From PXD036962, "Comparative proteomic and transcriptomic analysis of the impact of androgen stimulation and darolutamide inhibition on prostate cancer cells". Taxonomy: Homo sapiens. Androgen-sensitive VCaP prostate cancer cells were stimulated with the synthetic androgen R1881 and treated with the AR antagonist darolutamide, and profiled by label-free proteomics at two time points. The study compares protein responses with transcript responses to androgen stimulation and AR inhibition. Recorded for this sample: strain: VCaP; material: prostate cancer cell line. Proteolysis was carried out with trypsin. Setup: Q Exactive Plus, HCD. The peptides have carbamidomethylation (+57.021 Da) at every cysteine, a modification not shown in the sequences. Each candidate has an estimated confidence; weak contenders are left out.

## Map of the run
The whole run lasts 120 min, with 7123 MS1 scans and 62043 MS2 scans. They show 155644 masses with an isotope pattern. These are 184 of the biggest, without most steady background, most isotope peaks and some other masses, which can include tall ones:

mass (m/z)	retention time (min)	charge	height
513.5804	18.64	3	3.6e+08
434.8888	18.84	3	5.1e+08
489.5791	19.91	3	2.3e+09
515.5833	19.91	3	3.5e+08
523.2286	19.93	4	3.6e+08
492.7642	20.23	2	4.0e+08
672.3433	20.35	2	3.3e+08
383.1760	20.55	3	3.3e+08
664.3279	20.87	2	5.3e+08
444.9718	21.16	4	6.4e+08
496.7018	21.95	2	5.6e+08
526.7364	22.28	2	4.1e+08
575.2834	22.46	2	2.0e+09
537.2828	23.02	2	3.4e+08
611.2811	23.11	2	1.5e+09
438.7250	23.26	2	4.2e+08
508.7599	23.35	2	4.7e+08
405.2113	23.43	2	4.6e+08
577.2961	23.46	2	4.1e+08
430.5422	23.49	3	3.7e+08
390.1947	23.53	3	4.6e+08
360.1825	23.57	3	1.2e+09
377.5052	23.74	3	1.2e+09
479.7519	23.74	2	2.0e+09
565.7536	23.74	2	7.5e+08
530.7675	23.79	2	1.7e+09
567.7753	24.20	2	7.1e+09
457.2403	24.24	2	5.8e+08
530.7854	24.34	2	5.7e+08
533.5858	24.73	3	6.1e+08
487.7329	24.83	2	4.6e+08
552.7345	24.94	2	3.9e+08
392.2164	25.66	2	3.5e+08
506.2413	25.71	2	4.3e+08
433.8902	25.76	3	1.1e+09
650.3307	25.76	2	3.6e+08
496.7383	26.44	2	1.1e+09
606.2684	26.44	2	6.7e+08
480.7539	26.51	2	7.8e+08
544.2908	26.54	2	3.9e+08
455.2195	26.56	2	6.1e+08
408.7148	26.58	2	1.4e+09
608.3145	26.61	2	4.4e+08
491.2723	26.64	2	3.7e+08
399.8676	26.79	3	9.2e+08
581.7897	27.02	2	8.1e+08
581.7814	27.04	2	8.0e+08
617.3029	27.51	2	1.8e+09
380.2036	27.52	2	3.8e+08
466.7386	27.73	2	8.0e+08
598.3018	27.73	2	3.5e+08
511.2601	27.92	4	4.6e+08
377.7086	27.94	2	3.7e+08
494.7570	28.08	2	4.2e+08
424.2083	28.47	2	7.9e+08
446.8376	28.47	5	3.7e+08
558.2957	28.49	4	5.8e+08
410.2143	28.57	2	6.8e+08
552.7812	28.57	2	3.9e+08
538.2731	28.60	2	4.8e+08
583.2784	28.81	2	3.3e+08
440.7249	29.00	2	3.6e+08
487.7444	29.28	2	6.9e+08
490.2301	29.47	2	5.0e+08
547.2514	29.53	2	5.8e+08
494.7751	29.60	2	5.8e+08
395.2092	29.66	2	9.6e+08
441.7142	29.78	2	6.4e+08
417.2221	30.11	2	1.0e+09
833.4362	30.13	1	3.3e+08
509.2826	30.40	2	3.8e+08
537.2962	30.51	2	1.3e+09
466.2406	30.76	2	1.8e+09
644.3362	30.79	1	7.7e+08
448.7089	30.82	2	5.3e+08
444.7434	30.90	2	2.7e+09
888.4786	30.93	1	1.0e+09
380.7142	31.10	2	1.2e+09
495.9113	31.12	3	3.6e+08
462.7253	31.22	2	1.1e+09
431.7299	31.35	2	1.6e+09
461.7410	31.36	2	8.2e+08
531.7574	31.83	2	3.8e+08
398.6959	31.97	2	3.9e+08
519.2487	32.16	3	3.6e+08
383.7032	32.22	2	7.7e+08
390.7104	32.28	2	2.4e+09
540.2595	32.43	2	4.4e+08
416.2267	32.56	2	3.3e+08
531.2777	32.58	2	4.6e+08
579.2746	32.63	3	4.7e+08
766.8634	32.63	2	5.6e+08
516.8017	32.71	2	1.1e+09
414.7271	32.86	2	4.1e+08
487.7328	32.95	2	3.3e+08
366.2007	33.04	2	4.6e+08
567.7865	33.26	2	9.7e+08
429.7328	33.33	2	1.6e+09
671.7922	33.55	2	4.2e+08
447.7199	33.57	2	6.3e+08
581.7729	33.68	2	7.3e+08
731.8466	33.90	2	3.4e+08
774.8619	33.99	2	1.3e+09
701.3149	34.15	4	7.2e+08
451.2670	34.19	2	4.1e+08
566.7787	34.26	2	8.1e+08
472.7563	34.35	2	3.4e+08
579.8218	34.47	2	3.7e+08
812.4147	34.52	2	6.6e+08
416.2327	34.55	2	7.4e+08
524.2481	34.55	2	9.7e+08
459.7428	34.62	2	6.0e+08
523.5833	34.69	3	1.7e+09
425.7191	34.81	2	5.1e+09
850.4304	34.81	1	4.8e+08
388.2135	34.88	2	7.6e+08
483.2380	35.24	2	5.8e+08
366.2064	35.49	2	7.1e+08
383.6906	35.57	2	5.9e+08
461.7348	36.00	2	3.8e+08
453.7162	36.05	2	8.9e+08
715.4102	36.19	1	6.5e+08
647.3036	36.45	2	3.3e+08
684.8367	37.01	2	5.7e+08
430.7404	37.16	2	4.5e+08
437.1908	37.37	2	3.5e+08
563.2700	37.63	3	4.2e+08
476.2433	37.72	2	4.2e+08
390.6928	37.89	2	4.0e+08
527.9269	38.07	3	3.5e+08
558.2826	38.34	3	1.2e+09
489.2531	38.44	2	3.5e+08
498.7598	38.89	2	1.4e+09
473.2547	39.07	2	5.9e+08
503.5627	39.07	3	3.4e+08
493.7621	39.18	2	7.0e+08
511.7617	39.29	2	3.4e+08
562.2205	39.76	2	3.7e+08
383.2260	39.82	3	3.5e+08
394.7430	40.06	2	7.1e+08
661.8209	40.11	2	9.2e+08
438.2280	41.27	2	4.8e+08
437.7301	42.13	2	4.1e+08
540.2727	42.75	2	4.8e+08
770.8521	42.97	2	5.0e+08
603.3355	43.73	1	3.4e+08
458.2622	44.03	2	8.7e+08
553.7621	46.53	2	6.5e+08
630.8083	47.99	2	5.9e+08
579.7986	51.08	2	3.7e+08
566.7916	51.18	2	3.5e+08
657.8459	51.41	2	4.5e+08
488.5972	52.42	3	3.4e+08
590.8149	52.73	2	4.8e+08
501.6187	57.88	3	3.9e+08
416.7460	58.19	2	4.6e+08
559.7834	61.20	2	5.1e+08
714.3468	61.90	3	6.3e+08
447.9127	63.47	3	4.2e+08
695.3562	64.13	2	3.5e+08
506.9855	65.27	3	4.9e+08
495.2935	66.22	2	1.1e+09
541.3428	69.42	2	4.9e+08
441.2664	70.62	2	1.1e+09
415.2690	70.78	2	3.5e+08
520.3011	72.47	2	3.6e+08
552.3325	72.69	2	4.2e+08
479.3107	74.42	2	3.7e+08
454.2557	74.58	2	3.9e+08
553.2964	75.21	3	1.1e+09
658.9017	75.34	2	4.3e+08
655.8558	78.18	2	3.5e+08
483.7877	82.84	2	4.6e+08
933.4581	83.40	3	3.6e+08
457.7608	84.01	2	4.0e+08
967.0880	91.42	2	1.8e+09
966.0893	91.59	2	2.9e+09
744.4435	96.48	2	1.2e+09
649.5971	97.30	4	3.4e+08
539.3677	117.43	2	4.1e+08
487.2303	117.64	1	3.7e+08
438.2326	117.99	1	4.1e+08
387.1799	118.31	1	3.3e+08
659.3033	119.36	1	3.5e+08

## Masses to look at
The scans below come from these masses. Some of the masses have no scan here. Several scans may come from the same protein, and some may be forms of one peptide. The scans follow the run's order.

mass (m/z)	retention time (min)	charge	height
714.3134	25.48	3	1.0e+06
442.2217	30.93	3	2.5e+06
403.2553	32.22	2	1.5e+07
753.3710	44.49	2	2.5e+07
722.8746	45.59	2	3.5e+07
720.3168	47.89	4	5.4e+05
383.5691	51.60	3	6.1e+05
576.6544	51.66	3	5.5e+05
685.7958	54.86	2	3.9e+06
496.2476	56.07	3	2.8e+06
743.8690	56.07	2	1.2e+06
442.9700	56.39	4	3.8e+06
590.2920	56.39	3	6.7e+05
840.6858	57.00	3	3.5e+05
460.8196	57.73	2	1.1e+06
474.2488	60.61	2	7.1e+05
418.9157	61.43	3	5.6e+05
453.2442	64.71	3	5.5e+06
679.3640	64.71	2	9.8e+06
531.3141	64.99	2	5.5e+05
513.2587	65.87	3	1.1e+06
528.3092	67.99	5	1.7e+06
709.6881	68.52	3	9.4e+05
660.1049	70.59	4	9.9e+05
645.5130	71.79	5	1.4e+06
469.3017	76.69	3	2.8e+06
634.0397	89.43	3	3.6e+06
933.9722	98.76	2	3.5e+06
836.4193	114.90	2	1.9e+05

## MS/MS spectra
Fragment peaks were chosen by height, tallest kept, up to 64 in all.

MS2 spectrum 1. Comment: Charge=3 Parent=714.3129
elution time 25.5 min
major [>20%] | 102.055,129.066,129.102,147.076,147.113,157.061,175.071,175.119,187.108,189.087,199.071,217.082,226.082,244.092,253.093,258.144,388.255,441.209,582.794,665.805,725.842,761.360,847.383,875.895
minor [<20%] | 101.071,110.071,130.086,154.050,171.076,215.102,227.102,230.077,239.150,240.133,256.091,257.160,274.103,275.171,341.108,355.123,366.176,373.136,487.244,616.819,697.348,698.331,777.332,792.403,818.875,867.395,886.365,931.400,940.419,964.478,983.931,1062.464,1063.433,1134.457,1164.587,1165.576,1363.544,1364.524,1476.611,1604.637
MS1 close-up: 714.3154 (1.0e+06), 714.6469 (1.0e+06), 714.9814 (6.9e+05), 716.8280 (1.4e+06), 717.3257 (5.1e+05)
Top candidate: SSSEGGDAGNDTRN(+0.98)TTSDLQK
Assignment confidence: 95%
Fragment annotation:
101.071: Q immonium
102.055: E immonium
129.066: int(AG)
129.102: y1-H2O
130.086: y1-NH3
147.076: a2
147.113: y1
157.061: b2-H2O
171.076: int(TS-H2O)
175.071: b2
189.087: int(TS)
199.071: int(SE-H2O)
217.082: int(SE)
230.077: int(ND)
244.092: b3-H2O
256.091: int(SEG-H2O)
257.160: y2-H2O
258.144: y2-NH3
274.103: int(SEG)
275.171: y2
373.136: b4-H2O
388.255: y3
582.794: y10 2+
725.842: y13 2+
761.360: y14 2+
792.403: y7
818.875: y15 2+
847.383: y16 2+
875.895: y17 2+
940.419: y18 2+
983.931: y19 2+
1164.587: y10

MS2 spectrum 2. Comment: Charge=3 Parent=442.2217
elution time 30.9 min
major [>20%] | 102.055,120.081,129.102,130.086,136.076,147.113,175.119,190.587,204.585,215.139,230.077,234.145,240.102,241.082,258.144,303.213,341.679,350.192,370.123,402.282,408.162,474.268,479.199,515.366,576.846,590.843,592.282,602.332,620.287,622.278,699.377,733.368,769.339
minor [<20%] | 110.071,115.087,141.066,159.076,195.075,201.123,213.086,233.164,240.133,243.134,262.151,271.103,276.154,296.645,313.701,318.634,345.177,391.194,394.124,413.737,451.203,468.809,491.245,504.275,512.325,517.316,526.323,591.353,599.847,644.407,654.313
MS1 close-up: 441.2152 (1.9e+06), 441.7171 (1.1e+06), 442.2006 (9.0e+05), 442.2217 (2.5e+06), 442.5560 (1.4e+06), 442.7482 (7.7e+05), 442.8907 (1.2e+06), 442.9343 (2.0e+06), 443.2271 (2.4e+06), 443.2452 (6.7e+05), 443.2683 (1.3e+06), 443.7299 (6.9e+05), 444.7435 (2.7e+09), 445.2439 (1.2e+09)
Top candidate: KFSCPICEKR
Assignment confidence: 90%
Fragment annotation:
102.055: E immonium
120.081: F immonium
175.119: y1
296.645: y4 2+
303.213: y2
592.282: y4
620.287: b5
733.368: b6

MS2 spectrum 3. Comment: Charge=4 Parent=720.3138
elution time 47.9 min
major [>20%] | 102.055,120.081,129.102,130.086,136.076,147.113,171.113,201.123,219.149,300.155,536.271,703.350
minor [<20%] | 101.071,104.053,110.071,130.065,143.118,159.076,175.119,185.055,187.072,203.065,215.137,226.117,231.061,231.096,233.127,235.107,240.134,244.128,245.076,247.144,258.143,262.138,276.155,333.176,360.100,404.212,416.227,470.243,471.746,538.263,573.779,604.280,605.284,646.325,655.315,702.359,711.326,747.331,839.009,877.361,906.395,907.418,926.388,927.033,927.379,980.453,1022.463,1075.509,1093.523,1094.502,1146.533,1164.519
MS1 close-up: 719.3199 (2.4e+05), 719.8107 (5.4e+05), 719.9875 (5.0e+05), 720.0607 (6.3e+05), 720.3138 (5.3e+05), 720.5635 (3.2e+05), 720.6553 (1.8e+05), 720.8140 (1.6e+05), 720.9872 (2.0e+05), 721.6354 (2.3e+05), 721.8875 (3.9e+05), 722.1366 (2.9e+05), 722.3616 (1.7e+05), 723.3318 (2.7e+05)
Top candidate: VFDDESDEKEDEEYADEKGLEAADK via the M+2 peak
Assignment confidence: 99%
Fragment annotation:
102.055: E immonium
120.081: F immonium
129.102: y1-H2O
130.086: y1-NH3
136.076: Y immonium
143.118: int(GL-CO)
147.113: y1
159.076: int(AD-CO)
171.113: int(GL)
185.055: int(SD-H2O)
187.072: int(AD)
203.065: int(SD)
219.149: a2
231.061: int(DD)
235.107: int(YA)
240.134: int(EK-H2O)
244.128: y2-H2O
245.076: int(DE)
247.144: b2
258.143: int(EK)
262.138: y2
300.155: int(GLE)
333.176: y3
360.100: int(DDE)
404.212: y4
416.227: y8 2+
471.746: y9-H2O 2+
538.263: y10 2+
573.779: y11 2+
646.325: y12-H2O 2+
655.315: y12 2+
703.350: y7
711.326: y13-NH3 2+
839.009: y22 3+
877.361: y23 3+
906.395: y16 2+
926.388: y24 3+
1075.509: y10

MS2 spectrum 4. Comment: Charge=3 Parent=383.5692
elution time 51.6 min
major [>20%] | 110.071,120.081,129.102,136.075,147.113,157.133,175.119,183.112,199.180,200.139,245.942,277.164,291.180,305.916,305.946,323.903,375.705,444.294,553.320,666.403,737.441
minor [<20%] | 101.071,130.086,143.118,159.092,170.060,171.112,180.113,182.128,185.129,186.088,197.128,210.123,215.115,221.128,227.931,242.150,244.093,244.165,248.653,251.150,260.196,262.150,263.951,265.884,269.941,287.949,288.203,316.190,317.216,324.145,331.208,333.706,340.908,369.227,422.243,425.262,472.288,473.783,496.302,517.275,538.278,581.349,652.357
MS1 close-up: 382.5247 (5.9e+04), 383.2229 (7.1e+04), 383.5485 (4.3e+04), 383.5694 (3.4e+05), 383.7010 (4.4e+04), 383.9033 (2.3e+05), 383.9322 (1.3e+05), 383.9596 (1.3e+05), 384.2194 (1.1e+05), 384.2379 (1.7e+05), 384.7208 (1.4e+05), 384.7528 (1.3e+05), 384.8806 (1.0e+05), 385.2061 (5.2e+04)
Top candidate: ALQVALGAHLR
Assignment confidence: 99%
Fragment annotation:
101.071: Q immonium
110.071: H immonium
157.133: a2
175.119: y1
185.129: b2
242.150: int(ALG)
248.653: y4 2+
277.164: y5 2+
288.203: y2
333.706: y6 2+
369.227: y7 2+
422.243: b9-H2O 2+
425.262: y3
496.302: y4
553.320: y5
666.403: y6
737.441: y7

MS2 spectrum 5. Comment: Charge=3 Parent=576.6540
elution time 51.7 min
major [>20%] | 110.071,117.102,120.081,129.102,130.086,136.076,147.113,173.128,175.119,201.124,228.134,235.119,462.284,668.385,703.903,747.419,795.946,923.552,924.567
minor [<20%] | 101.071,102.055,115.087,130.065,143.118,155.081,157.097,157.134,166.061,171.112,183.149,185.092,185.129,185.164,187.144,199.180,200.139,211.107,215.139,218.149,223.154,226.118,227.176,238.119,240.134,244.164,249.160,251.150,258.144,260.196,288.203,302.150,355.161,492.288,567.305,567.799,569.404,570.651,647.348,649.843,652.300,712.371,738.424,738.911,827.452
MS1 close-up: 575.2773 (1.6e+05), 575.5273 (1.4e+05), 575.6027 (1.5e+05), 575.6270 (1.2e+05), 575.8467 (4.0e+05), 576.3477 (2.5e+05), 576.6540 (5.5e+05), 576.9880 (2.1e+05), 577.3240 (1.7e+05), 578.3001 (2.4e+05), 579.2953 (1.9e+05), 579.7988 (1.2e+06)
Top candidate: HPSAPAALRPNWALAR
Assignment confidence: 99%
Fragment annotation:
110.071: H immonium
175.119: y1
235.119: b2
240.134: int(APA)
570.651: precursor-H2O 3+
649.843: b12 2+
668.385: y12 2+
703.903: y13 2+
738.911: y14-NH3 2+
747.419: y14 2+
795.946: y15 2+
827.452: y7

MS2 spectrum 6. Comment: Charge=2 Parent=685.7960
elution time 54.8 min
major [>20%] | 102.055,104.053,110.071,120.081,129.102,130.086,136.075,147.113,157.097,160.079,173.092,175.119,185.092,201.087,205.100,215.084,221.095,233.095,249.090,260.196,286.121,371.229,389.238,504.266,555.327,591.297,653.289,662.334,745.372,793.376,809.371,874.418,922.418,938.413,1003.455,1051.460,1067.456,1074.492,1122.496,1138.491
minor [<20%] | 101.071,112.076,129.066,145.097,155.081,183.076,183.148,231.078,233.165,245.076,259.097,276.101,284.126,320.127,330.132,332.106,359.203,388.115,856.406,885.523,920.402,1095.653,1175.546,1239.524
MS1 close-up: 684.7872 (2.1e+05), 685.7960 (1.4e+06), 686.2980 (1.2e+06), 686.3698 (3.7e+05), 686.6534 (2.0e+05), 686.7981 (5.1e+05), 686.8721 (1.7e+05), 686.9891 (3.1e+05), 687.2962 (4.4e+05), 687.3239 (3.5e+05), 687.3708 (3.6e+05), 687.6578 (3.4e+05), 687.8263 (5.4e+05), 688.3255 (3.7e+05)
Top candidate: MTAEEM(+15.99)ASDELK
Assignment confidence: 95%
Also possible: M(+15.99)TAEEMASDELK [5%]
Fragment annotation for the first candidate:
102.055: E immonium
104.053: M immonium
129.102: y1-H2O
130.086: y1-NH3
145.097: int(TA-CO)
147.113: y1
155.081: int(TA-H2O)
173.092: int(TA)
183.076: int(AE-H2O)
201.087: int(AE)
205.100: a2
215.084: b2-H2O
233.095: b2
245.076: int(DE)
260.196: y2
286.121: b3-H2O
332.106: int(SDE)
371.229: y3-H2O
389.238: y3
504.266: y4
591.297: y5
662.334: y6
745.372: y7-CH4SO
809.371: y7
874.418: y8-CH4SO
920.402: y8-H2O
938.413: y8
1003.455: y9-CH4SO
1067.456: y9
1074.492: y10-CH4SO
1138.491: y10
1175.546: y11-CH4SO

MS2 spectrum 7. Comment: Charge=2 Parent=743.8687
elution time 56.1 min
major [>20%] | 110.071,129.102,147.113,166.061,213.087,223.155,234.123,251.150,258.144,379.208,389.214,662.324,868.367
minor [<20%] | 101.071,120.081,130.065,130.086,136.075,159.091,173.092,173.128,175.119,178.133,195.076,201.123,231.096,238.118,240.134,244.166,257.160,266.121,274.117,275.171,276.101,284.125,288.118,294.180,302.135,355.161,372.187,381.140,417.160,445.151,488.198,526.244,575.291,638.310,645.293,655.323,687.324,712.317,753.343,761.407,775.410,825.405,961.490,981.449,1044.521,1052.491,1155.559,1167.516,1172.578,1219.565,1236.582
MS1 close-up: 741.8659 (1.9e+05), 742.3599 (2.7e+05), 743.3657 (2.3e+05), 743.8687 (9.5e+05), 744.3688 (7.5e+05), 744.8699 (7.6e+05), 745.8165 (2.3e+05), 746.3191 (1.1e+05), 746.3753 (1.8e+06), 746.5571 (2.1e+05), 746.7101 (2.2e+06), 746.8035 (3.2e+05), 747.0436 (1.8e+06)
Top candidate: LHQM(+15.99)WLSWNQK
Assignment confidence: 99%
Fragment annotation:
101.071: Q immonium
110.071: H immonium
129.102: y1-H2O
130.086: y1-NH3
147.113: y1
159.091: W immonium
173.128: int(LS-CO)
201.123: int(LS)
223.155: a2
251.150: b2
257.160: y2-H2O
258.144: y2-NH3
274.117: int(SW)
275.171: y2
276.101: int(QM(+15.99))
372.187: y3-NH3
379.208: b3
389.214: y3
526.244: b4
575.291: y4
645.293: y5-NH3
655.323: y10-CH4SO 2+
662.324: y5
687.324: y10 2+
712.317: b5
761.407: b6-CH4SO
775.410: y6
825.405: b6
961.490: y7
1044.521: y8-CH4SO
1172.578: y9-CH4SO
1219.565: y9-NH3
1236.582: y9

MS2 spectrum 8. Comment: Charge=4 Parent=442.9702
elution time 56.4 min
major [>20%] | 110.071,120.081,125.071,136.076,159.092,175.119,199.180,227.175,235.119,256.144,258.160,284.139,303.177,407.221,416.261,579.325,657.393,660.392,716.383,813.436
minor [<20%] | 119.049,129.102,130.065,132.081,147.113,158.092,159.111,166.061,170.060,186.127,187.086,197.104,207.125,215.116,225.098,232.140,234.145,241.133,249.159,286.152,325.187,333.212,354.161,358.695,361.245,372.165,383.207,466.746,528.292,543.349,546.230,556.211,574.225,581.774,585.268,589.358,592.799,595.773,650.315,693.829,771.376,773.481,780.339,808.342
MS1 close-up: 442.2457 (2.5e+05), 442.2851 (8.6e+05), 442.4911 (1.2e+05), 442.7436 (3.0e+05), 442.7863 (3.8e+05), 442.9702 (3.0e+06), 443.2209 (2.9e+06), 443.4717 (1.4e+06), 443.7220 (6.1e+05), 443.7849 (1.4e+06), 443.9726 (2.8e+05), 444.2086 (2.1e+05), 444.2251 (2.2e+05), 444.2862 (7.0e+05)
Top candidate: PWVSDFSHPHYLAGR
Assignment confidence: 99%
Fragment annotation:
110.071: H immonium
120.081: F immonium
136.076: Y immonium
158.092: y1-NH3
159.092: W immonium
175.119: y1
197.104: int(SH-CO)
207.125: int(HP-CO)
215.116: y2-NH3
225.098: int(SH)
232.140: y2
235.119: int(HP)
256.144: a2
284.139: b2
286.152: y3-NH3
303.177: y3
358.695: y6 2+
372.165: int(FSH)
383.207: b3
407.221: y7 2+
416.261: y4
579.325: y5
585.268: b5
592.799: y10 2+
595.773: b10 2+
650.315: y11 2+
693.829: y12 2+
716.383: y6
813.436: y7

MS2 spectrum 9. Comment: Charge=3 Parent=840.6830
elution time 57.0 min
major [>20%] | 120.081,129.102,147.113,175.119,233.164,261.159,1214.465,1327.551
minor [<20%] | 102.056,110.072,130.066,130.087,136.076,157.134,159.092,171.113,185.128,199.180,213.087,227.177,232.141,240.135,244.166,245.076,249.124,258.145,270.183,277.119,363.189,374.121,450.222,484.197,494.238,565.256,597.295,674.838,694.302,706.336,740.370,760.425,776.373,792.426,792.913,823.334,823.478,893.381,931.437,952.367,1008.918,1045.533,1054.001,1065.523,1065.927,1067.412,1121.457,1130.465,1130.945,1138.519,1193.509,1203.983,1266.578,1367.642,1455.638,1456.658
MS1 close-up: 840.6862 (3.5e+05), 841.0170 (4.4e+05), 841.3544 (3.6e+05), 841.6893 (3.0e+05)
Top candidate: LFEDDDSNEKLFDEEEDSSEK
Assignment confidence: 99%
Fragment annotation:
102.056: E immonium
120.081: F immonium
129.102: y1-H2O
130.066: y2-NH3 2+
130.087: y1-NH3
147.113: y1
233.164: a2
245.076: int(ED)
249.124: int(FE-CO)
258.145: y2-H2O
261.159: b2
277.119: int(FE)
363.189: y3
374.121: int(DEE)
450.222: y4
565.256: y5
694.302: y6
823.334: y7
893.381: y15 2+
952.367: y8
1065.927: y18 2+
1067.412: y9
1121.457: y19-H2O 2+
1130.465: y19 2+
1193.509: b10
1203.983: y20 2+
1214.465: y10
1327.551: y11
1455.638: y12

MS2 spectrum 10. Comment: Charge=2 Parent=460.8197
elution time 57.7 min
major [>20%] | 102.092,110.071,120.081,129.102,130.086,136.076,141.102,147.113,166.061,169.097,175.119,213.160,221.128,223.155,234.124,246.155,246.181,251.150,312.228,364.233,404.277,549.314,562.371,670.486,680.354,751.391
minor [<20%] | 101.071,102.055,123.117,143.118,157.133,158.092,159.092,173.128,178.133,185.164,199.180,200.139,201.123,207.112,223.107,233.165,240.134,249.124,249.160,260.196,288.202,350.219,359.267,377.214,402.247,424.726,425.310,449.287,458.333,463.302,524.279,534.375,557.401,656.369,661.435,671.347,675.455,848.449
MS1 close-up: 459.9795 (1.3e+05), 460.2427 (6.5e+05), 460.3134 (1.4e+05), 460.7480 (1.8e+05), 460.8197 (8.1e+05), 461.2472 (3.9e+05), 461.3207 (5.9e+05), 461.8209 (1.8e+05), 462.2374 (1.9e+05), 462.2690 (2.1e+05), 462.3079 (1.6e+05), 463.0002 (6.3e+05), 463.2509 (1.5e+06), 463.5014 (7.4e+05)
Top candidate: IHLVVLVK
Assignment confidence: 99%
Fragment annotation:
110.071: H immonium
129.102: y1-H2O
130.086: y1-NH3
147.113: y1
223.155: a2
246.181: y2
251.150: b2
312.228: int(LVV)
350.219: int(HLV)
359.267: y3
364.233: b3
404.277: y7 2+
425.310: int(LVVL)
449.287: int(HLVV)
458.333: y4
463.302: b4
534.375: a5
557.401: y5
562.371: b5
670.486: y6
675.455: b6

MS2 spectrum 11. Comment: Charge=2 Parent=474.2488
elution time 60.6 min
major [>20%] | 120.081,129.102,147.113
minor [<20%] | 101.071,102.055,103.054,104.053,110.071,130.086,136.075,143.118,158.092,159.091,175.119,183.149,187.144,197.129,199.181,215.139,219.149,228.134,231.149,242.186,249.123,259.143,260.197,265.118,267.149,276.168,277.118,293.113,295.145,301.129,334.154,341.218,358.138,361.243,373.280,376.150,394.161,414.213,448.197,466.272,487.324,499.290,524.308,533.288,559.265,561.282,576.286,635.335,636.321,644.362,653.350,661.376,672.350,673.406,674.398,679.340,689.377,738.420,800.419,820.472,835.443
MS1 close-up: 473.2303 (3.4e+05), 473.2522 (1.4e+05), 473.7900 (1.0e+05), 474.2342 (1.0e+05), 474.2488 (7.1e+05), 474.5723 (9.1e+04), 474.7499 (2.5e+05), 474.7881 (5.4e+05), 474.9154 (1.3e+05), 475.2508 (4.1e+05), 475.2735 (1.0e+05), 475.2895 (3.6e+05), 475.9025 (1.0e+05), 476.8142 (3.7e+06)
Top candidate: FFEYTLK
Assignment confidence: 99%
Fragment annotation:
102.055: E immonium
120.081: F immonium
129.102: y1-H2O
130.086: y1-NH3
136.075: Y immonium
147.113: y1
187.144: int(TL-CO)
197.129: int(TL-H2O)
215.139: int(TL)
242.186: y2-H2O
249.123: int(FE-CO)
260.197: y2
265.118: int(YT)
267.149: a2
277.118: int(FE)
293.113: int(EY)
295.145: b2
361.243: y3
376.150: int(EYT-H2O)
394.161: int(EYT)
524.308: y4
635.335: y5-H2O
636.321: y5-NH3
653.350: y5
800.419: y6
Apparently also in the isolation window: KFWNLIK (2+, m/z 474.79): b2 276.168, y3 373.280, y4 487.324, y5 673.406, b5 689.377, y6 820.472

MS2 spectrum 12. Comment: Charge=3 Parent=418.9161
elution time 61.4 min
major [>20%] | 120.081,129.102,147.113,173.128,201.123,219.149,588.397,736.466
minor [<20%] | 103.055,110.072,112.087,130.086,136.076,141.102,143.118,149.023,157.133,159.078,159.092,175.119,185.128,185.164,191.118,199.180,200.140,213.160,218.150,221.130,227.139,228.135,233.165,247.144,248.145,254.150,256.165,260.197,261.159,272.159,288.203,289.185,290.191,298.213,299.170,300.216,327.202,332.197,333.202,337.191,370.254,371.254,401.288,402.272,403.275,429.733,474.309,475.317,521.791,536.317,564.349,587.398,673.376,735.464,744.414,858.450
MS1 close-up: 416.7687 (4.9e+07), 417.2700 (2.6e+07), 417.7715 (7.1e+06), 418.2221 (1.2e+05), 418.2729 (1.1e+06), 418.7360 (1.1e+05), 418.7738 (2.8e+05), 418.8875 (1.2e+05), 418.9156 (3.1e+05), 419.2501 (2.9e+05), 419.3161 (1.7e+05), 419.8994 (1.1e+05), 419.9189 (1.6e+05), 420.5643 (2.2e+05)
Top candidate: IVALNAHTFLR
Assignment confidence: 99%
Fragment annotation:
110.072: H immonium
112.087: R-NH3 immonium
120.081: F immonium
175.119: y1
185.164: a2
213.160: b2
288.203: y2
299.170: int(ALN)
337.191: y5 2+
429.733: y7 2+
521.791: y9 2+
536.317: y4
564.349: b6-H2O
673.376: y5
744.414: y6
858.450: y7

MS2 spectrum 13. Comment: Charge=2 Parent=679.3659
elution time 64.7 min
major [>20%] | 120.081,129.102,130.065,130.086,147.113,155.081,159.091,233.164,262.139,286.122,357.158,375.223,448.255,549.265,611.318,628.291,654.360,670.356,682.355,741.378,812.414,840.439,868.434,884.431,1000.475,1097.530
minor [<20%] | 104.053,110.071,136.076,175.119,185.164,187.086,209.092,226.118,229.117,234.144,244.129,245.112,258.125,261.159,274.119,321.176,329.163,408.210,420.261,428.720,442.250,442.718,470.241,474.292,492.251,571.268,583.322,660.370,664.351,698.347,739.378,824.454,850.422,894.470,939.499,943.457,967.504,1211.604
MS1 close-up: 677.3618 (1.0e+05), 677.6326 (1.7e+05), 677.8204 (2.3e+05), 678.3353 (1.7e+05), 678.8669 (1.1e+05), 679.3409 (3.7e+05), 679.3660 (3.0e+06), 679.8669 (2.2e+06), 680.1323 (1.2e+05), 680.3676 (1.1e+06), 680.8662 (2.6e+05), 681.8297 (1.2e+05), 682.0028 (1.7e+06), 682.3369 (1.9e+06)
Top candidate: KVM(+31.99)HLQDVEVK
Assignment confidence: 85%
Fragment annotation:
104.053: M immonium
110.071: H immonium
129.102: y1-H2O
130.086: y1-NH3
147.113: y1
321.176: b5 2+
375.223: y3
442.718: b7 2+
474.292: y4
492.251: b8 2+
670.356: precursor-H2O 2+
884.431: b7
1211.604: b10

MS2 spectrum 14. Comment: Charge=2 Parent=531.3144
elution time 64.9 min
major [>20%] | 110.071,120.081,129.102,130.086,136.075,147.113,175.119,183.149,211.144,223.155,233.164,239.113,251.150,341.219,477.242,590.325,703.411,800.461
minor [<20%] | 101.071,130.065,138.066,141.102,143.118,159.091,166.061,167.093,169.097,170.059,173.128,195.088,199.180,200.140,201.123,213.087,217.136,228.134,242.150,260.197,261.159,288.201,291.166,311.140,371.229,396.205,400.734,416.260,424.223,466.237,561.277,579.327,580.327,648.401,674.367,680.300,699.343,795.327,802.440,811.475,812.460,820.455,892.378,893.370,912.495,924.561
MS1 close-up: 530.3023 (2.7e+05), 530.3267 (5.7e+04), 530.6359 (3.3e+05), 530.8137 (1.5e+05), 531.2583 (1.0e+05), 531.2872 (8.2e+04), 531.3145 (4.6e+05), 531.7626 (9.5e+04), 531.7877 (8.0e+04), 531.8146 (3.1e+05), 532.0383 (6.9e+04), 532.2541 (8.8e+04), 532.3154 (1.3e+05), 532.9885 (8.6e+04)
Top candidate: HLYFLQLK
Assignment confidence: 99%
Fragment annotation:
101.071: Q immonium
110.071: H immonium
120.081: F immonium
129.102: y1-H2O
130.086: y1-NH3
136.075: Y immonium
147.113: y1
223.155: a2
251.150: b2
260.197: y2
371.229: y3-NH3
396.205: b3-H2O
424.223: int(LYF)
561.277: b4
648.401: y5
674.367: b5
802.440: b6
811.475: y6
924.561: y7

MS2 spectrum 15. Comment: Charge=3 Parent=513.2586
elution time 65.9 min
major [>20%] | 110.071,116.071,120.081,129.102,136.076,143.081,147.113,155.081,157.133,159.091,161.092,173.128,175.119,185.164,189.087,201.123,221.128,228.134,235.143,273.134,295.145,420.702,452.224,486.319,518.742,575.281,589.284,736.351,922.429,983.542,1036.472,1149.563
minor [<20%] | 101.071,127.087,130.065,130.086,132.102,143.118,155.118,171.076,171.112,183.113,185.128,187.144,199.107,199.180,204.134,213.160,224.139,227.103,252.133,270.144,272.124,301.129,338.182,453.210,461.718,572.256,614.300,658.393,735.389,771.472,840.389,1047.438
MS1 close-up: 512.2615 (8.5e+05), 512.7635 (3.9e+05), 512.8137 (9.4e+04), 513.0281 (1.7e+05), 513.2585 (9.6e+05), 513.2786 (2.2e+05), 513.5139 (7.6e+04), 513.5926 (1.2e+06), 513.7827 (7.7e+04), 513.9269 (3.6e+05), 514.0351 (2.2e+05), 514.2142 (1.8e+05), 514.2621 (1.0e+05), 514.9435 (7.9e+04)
Top candidate: TSTVINWFHNYR
Assignment confidence: 99%
Fragment annotation:
110.071: H immonium
120.081: F immonium
136.076: Y immonium
159.091: W immonium
161.092: a2
171.076: b2-H2O
173.128: int(TV-CO)
175.119: y1
183.113: int(TV-H2O)
185.164: int(VI-CO)
189.087: b2
201.123: int(TV)
213.160: int(VI)
228.134: int(IN)
272.124: b3-H2O
273.134: int(NW-CO)
295.145: y4 2+
301.129: int(NW)
338.182: y2
452.224: y3
453.210: y6-NH3 2+
461.718: y6 2+
518.742: y7 2+
572.256: y4-NH3
575.281: y8 2+
589.284: y4
736.351: y5
922.429: y6
1036.472: y7
1149.563: y8

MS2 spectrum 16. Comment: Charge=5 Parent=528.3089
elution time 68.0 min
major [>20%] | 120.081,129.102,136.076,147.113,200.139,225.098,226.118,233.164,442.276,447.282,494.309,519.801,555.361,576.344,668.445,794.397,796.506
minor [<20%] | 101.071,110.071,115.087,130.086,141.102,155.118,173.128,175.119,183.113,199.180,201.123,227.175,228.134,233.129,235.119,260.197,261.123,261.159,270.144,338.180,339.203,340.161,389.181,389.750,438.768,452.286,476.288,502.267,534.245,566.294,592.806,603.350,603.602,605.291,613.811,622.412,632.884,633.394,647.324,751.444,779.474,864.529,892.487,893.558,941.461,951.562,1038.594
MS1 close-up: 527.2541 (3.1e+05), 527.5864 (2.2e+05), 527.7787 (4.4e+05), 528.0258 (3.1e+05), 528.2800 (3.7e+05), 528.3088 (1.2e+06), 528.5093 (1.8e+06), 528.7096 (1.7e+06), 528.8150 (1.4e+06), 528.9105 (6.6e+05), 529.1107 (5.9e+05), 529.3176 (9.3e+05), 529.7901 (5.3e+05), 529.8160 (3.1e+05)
Top candidate: NISHLDLKPQNILLSSLEKPHLK
Assignment confidence: 99%
Fragment annotation:
101.071: Q immonium
110.071: H immonium
129.102: y1-H2O
130.086: y1-NH3
147.113: y1
200.139: a2
228.134: b2
260.197: y2
338.180: int(ISH)
340.161: int(PQN)
476.288: y8 2+
494.309: y4
519.801: y9 2+
576.344: y10 2+
632.884: y11 2+
751.444: y6
864.529: y7
951.562: y8
1038.594: y9

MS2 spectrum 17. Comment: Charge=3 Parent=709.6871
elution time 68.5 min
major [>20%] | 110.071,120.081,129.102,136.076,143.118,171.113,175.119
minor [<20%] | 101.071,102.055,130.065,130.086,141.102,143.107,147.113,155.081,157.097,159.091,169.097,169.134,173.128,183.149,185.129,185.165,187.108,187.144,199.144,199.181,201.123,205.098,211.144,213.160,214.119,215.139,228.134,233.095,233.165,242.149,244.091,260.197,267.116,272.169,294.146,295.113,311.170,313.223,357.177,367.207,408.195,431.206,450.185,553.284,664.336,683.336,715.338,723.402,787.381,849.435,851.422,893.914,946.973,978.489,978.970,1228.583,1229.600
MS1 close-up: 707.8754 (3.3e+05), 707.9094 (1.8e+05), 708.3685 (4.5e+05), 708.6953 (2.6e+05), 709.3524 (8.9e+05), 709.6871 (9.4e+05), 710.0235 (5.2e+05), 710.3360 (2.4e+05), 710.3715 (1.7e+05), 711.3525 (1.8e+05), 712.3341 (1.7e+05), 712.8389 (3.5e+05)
Top candidate: GIGIEN(+0.98)IHYLNDGLWHM(+15.99)K
Assignment confidence: 70%
Also possible: GIGIENIHYLNDGLWHM(+15.99)K via the M+1 peak [10%]
Fragment annotation for the first candidate:
102.055: E immonium
110.071: H immonium
129.102: y1-H2O
130.086: y1-NH3
136.076: Y immonium
143.118: a2
147.113: y1
159.091: W immonium
171.113: b2
228.134: b3
294.146: y2
357.177: y5-NH3 2+
367.207: y3-CH4SO
431.206: y3
553.284: y4-CH4SO
683.336: y11-CH4SO 2+
715.338: y11 2+
893.914: y14 2+
946.973: y16-CH4SO 2+
978.970: y16 2+

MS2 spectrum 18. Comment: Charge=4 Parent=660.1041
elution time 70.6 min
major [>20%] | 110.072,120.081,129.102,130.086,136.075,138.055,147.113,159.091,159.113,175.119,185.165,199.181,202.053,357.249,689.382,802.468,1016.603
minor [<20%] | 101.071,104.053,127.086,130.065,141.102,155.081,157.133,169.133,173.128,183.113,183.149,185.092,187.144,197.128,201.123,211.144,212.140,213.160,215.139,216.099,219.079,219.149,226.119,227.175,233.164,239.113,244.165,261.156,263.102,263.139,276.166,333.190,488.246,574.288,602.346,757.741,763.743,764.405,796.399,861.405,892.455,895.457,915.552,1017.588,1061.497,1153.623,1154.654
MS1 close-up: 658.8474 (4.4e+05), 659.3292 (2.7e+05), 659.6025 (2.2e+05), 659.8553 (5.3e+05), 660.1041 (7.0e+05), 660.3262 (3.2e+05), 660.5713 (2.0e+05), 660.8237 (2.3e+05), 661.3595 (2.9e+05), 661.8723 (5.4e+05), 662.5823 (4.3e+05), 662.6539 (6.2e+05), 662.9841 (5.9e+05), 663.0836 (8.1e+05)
Top candidate: AM(+15.99)KPVETHSLQMLHTILSTGSPLK via the M+2 peak
Assignment confidence: 75%
Also possible: AM(+15.99)KPVETHSLQ(+0.98)MLHTILSTGSPLK via the M+1 peak [15%]
Fragment annotation for the first candidate:
101.071: Q immonium
104.053: M immonium
110.072: H immonium
129.102: y1-H2O
130.086: y1-NH3
147.113: y1
155.081: b2-CH4SO
219.079: b2
357.249: y3
574.288: b15 3+
602.346: y6
689.382: y7
763.743: y21 3+
802.468: y8
915.552: y9
1016.603: y10

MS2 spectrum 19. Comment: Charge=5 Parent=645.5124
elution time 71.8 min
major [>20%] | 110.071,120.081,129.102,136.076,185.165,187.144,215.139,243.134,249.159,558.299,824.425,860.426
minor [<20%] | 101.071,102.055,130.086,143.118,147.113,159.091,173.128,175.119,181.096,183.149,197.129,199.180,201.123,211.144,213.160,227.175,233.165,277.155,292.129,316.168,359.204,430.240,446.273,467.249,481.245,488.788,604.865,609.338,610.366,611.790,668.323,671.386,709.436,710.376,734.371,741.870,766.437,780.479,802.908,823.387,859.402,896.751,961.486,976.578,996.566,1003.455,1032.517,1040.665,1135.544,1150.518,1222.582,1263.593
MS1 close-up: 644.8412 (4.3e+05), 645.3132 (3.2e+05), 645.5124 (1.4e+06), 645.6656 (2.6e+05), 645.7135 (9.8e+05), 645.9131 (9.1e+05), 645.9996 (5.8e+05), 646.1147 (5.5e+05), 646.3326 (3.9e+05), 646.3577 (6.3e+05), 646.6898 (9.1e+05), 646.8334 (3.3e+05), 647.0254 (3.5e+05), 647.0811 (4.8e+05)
Top candidate: LELYQEMDHPLAHYFISSSHNTYLTGR via the M+1 peak
Assignment confidence: 95%
Fragment annotation:
101.071: Q immonium
102.055: E immonium
110.071: H immonium
120.081: F immonium
136.076: Y immonium
173.128: int(IS-CO)
175.119: y1
183.149: int(PL-CO)
201.123: int(IS)
211.144: int(PL)
215.139: a2
243.134: b2
249.159: int(LY-CO)
277.155: int(LY)
292.129: int(YQ)
446.273: y4
481.245: y8 2+
609.338: y5
611.790: y11 2+
710.376: y6
734.371: y19 3+
741.870: y13 2+
824.425: y7
859.402: y22 3+
961.486: y8
1032.517: y18 2+
1135.544: y10
1222.582: y11

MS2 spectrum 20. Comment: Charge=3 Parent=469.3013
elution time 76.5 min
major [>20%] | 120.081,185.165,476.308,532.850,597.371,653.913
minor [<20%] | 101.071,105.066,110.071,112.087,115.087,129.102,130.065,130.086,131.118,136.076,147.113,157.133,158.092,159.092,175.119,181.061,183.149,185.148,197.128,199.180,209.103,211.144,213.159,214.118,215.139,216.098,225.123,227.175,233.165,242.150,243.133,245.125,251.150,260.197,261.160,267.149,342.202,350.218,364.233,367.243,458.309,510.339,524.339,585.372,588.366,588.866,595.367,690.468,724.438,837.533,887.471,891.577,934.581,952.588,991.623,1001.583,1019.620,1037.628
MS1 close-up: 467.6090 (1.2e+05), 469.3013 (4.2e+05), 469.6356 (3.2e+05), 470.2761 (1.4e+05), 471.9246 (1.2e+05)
Top candidate: VIELPLRPLLSR
Assignment confidence: 99%
Fragment annotation:
112.087: R-NH3 immonium
158.092: y1-NH3
175.119: y1
183.149: int(LP-CO)
185.165: a2
199.180: int(LL-CO)
211.144: int(LP)
213.159: b2
215.139: int(IE-CO)
225.123: int(IE-H2O)
227.175: int(LL)
243.133: int(IE)
245.125: y2-NH3
342.202: b3
367.243: int(PLR)
476.308: y8 2+
524.339: y9-NH3 2+
532.850: y9 2+
585.372: y5
588.366: y10-H2O 2+
588.866: y10-H2O 2+ isotope
597.371: y10 2+
653.913: y11 2+
690.468: int(PLRPLL)
837.533: y7-NH3
934.581: y8-NH3

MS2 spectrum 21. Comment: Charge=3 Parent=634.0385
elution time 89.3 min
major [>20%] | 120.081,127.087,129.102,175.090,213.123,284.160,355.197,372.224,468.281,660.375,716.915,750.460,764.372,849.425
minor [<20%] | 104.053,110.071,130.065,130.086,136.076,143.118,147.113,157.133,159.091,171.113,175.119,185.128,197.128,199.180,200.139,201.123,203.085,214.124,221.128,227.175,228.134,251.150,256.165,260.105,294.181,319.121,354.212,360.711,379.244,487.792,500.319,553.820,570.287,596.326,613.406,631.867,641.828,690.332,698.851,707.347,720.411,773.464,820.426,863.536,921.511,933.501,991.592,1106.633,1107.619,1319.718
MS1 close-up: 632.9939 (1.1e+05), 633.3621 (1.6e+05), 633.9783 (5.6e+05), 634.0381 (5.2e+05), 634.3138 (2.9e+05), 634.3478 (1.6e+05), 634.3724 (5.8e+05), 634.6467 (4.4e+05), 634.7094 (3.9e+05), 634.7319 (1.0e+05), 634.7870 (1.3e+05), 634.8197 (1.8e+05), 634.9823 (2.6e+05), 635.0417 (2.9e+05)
Top candidate: (+27.99)-LAAAILGGVDQIHIKPGAK
Assignment confidence: 90%
Fragment annotation:
110.071: H immonium
129.102: y1-H2O
130.086: y1-NH3
143.118: int(LG-CO)
147.113: y1
171.113: int(LG)
185.128: a2
199.180: int(IL-CO)
200.139: y2-H2O
201.123: y2-NH3
213.123: b2
214.124: b2 isotope
227.175: int(IL)
228.134: int(LGG)
251.150: int(IH)
256.165: a3
284.160: b3
354.212: y4-H2O
355.197: b4
372.224: y4
379.244: int(HIK)
468.281: b5
487.792: y9-NH3 2+
500.319: y5
553.820: y10 2+
613.406: y6
631.867: y12 2+
660.375: y13 2+
716.915: y14 2+
750.460: y7
773.464: y15 2+
863.536: y8
1106.633: y10

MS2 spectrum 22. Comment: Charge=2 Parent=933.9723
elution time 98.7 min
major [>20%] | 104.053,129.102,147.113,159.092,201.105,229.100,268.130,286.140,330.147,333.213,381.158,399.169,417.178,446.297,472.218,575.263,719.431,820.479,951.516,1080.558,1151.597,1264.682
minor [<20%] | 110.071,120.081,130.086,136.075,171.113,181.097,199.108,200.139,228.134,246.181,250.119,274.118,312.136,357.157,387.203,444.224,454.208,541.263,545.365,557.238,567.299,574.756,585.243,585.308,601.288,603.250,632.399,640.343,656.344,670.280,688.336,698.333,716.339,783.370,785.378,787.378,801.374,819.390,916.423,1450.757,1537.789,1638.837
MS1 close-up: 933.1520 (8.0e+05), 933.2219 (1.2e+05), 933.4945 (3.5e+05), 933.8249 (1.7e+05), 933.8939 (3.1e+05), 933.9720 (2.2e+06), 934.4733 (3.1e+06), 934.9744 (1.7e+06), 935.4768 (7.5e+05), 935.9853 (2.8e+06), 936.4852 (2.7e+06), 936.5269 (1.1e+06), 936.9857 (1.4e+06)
Top candidate: MPTSWLAEMTSSVISVK
Assignment confidence: 99%
Fragment annotation:
104.053: M immonium
129.102: y1-H2O
130.086: y1-NH3
147.113: y1
159.092: W immonium
171.113: int(PT-CO)
181.097: int(PT-H2O)
199.108: int(PT)
201.105: a2
229.100: b2
246.181: y2
268.130: int(PTS-H2O)
274.118: int(SW)
286.140: int(PTS)
312.136: b3-H2O
330.147: b3
333.213: y3
387.203: int(SWL)
399.169: b4-H2O
417.178: b4
446.297: y4
472.218: int(PTSW)
545.365: y5
567.299: y11-H2O 2+
585.243: b5-H2O
632.399: y6
656.344: int(PTSWLA)
698.333: b6-H2O
716.339: b6
719.431: y7
787.378: b7
820.479: y8
916.423: b8
951.516: y9
1080.558: y10
1151.597: y11
1264.682: y12
1450.757: y13
1537.789: y14
1638.837: y15

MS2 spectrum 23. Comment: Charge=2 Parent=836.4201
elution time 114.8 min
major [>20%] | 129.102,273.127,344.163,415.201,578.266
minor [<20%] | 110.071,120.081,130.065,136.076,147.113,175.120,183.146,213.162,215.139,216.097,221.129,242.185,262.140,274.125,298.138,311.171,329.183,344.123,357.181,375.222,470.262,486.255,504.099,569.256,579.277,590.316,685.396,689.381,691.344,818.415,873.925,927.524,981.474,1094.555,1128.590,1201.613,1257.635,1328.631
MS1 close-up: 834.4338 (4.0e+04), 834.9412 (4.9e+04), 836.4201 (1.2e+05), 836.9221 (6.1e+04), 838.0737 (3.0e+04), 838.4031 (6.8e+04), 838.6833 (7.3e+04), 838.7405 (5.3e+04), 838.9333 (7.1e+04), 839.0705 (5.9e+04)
Top candidate: (+27.99)-MLAAYLYEVSQLKD
Assignment confidence: 90%
Fragment annotation:
136.076: Y immonium
216.097: int(SQ)
242.185: int(LK)
262.140: y2
273.127: b2
311.171: int(SQL-H2O)
329.183: int(SQL)
344.163: b3
375.222: y3
415.201: b4
486.255: y4-NH3
569.256: int(YLYE)
578.266: b5
590.316: y5
689.381: y6
691.344: b6
818.415: y7
981.474: y8
1094.555: y9
1257.635: y10

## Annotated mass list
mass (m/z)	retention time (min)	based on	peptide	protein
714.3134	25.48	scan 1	SSSEGGDAGNDTRN(+0.98)TTSDLQK	HDGFL3
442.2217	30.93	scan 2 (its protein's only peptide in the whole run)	KFSCPICEKR	KLF13 (rests on one peptide)
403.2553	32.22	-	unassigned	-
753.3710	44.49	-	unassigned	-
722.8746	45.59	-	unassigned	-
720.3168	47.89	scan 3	VFDDESDEKEDEEYADEKGLEAADK via the M+2 peak	HTATSF1
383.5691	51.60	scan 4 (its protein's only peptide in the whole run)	ALQVALGAHLR	GTPBP3 (rests on one peptide)
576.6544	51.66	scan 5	HPSAPAALRPNWALAR	TRIM4
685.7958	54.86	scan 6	MTAEEM(+15.99)ASDELK (site uncertain)	TCEA1
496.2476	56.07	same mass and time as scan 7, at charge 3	LHQM(+15.99)WLSWNQK	PLIN3
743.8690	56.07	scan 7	LHQM(+15.99)WLSWNQK	PLIN3
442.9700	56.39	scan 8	PWVSDFSHPHYLAGR	CNDP2
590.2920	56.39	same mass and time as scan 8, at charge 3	PWVSDFSHPHYLAGR	CNDP2
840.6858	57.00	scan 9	LFEDDDSNEKLFDEEEDSSEK	HTATSF1
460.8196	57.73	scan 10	IHLVVLVK	CXADR
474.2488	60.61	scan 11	FFEYTLK	SLC9A7
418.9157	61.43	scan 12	IVALNAHTFLR	FBL (or a close relative)
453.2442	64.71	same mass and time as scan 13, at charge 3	KVM(+31.99)HLQDVEVK	TRIM4
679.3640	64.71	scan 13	KVM(+31.99)HLQDVEVK	TRIM4
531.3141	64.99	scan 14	HLYFLQLK	PTPN3
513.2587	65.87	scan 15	TSTVINWFHNYR	CUX1
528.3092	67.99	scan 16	NISHLDLKPQNILLSSLEKPHLK	ULK3
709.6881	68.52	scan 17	GIGIEN(+0.98)IHYLNDGLWHM(+15.99)K (uncertain)	MCTS1 (or a close relative), if the peptide is right
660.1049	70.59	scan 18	AM(+15.99)KPVETHSLQMLHTILSTGSPLK via the M+2 peak (uncertain)	AACS
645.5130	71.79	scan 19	LELYQEMDHPLAHYFISSSHNTYLTGR via the M+1 peak	PLCB4
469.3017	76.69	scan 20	VIELPLRPLLSR	ULK3
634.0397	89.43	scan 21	(+27.99)-LAAAILGGVDQIHIKPGAK	FBL
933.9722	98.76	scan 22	MPTSWLAEMTSSVISVK	CXADR
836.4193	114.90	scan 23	(+27.99)-MLAAYLYEVSQLKD	CNDP2

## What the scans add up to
- Scans 3 and 9: 2 peptides of 17S U2 SnRNP complex component HTATSF1 (HTATSF1, O43719). These scans cover residues 637-661 and 696-716 of its 755 residues.
- Scans 5 and 13: 2 peptides of E3 ubiquitin-protein ligase TRIM4 (TRIM4, Q9C037). These scans cover residues 54-69 and 173-183 of its 500 residues.
- Scans 8 and 23: 2 peptides of Cytosolic non-specific dipeptidase (CNDP2, Q96KP4). These scans cover residues 384-398 and 462-475 of its 475 residues.
- Scans 10 and 22: 2 peptides of Coxsackievirus and adenovirus receptor (CXADR, P78310). These scans cover residues 133-140 and 184-200 of its 365 residues.
- Scans 12 and 21: 2 peptides of rRNA 2'-O-methyltransferase fibrillarin (FBL, P22087). These scans cover residues 144-162 and 245-255 of its 321 residues. 1 of the peptides could also come from a close relative.
- Scans 16 and 20: 2 peptides of Serine/threonine-protein kinase ULK3 (ULK3, Q6PHR2). These scans cover residues 132-154 and 230-241 of its 472 residues.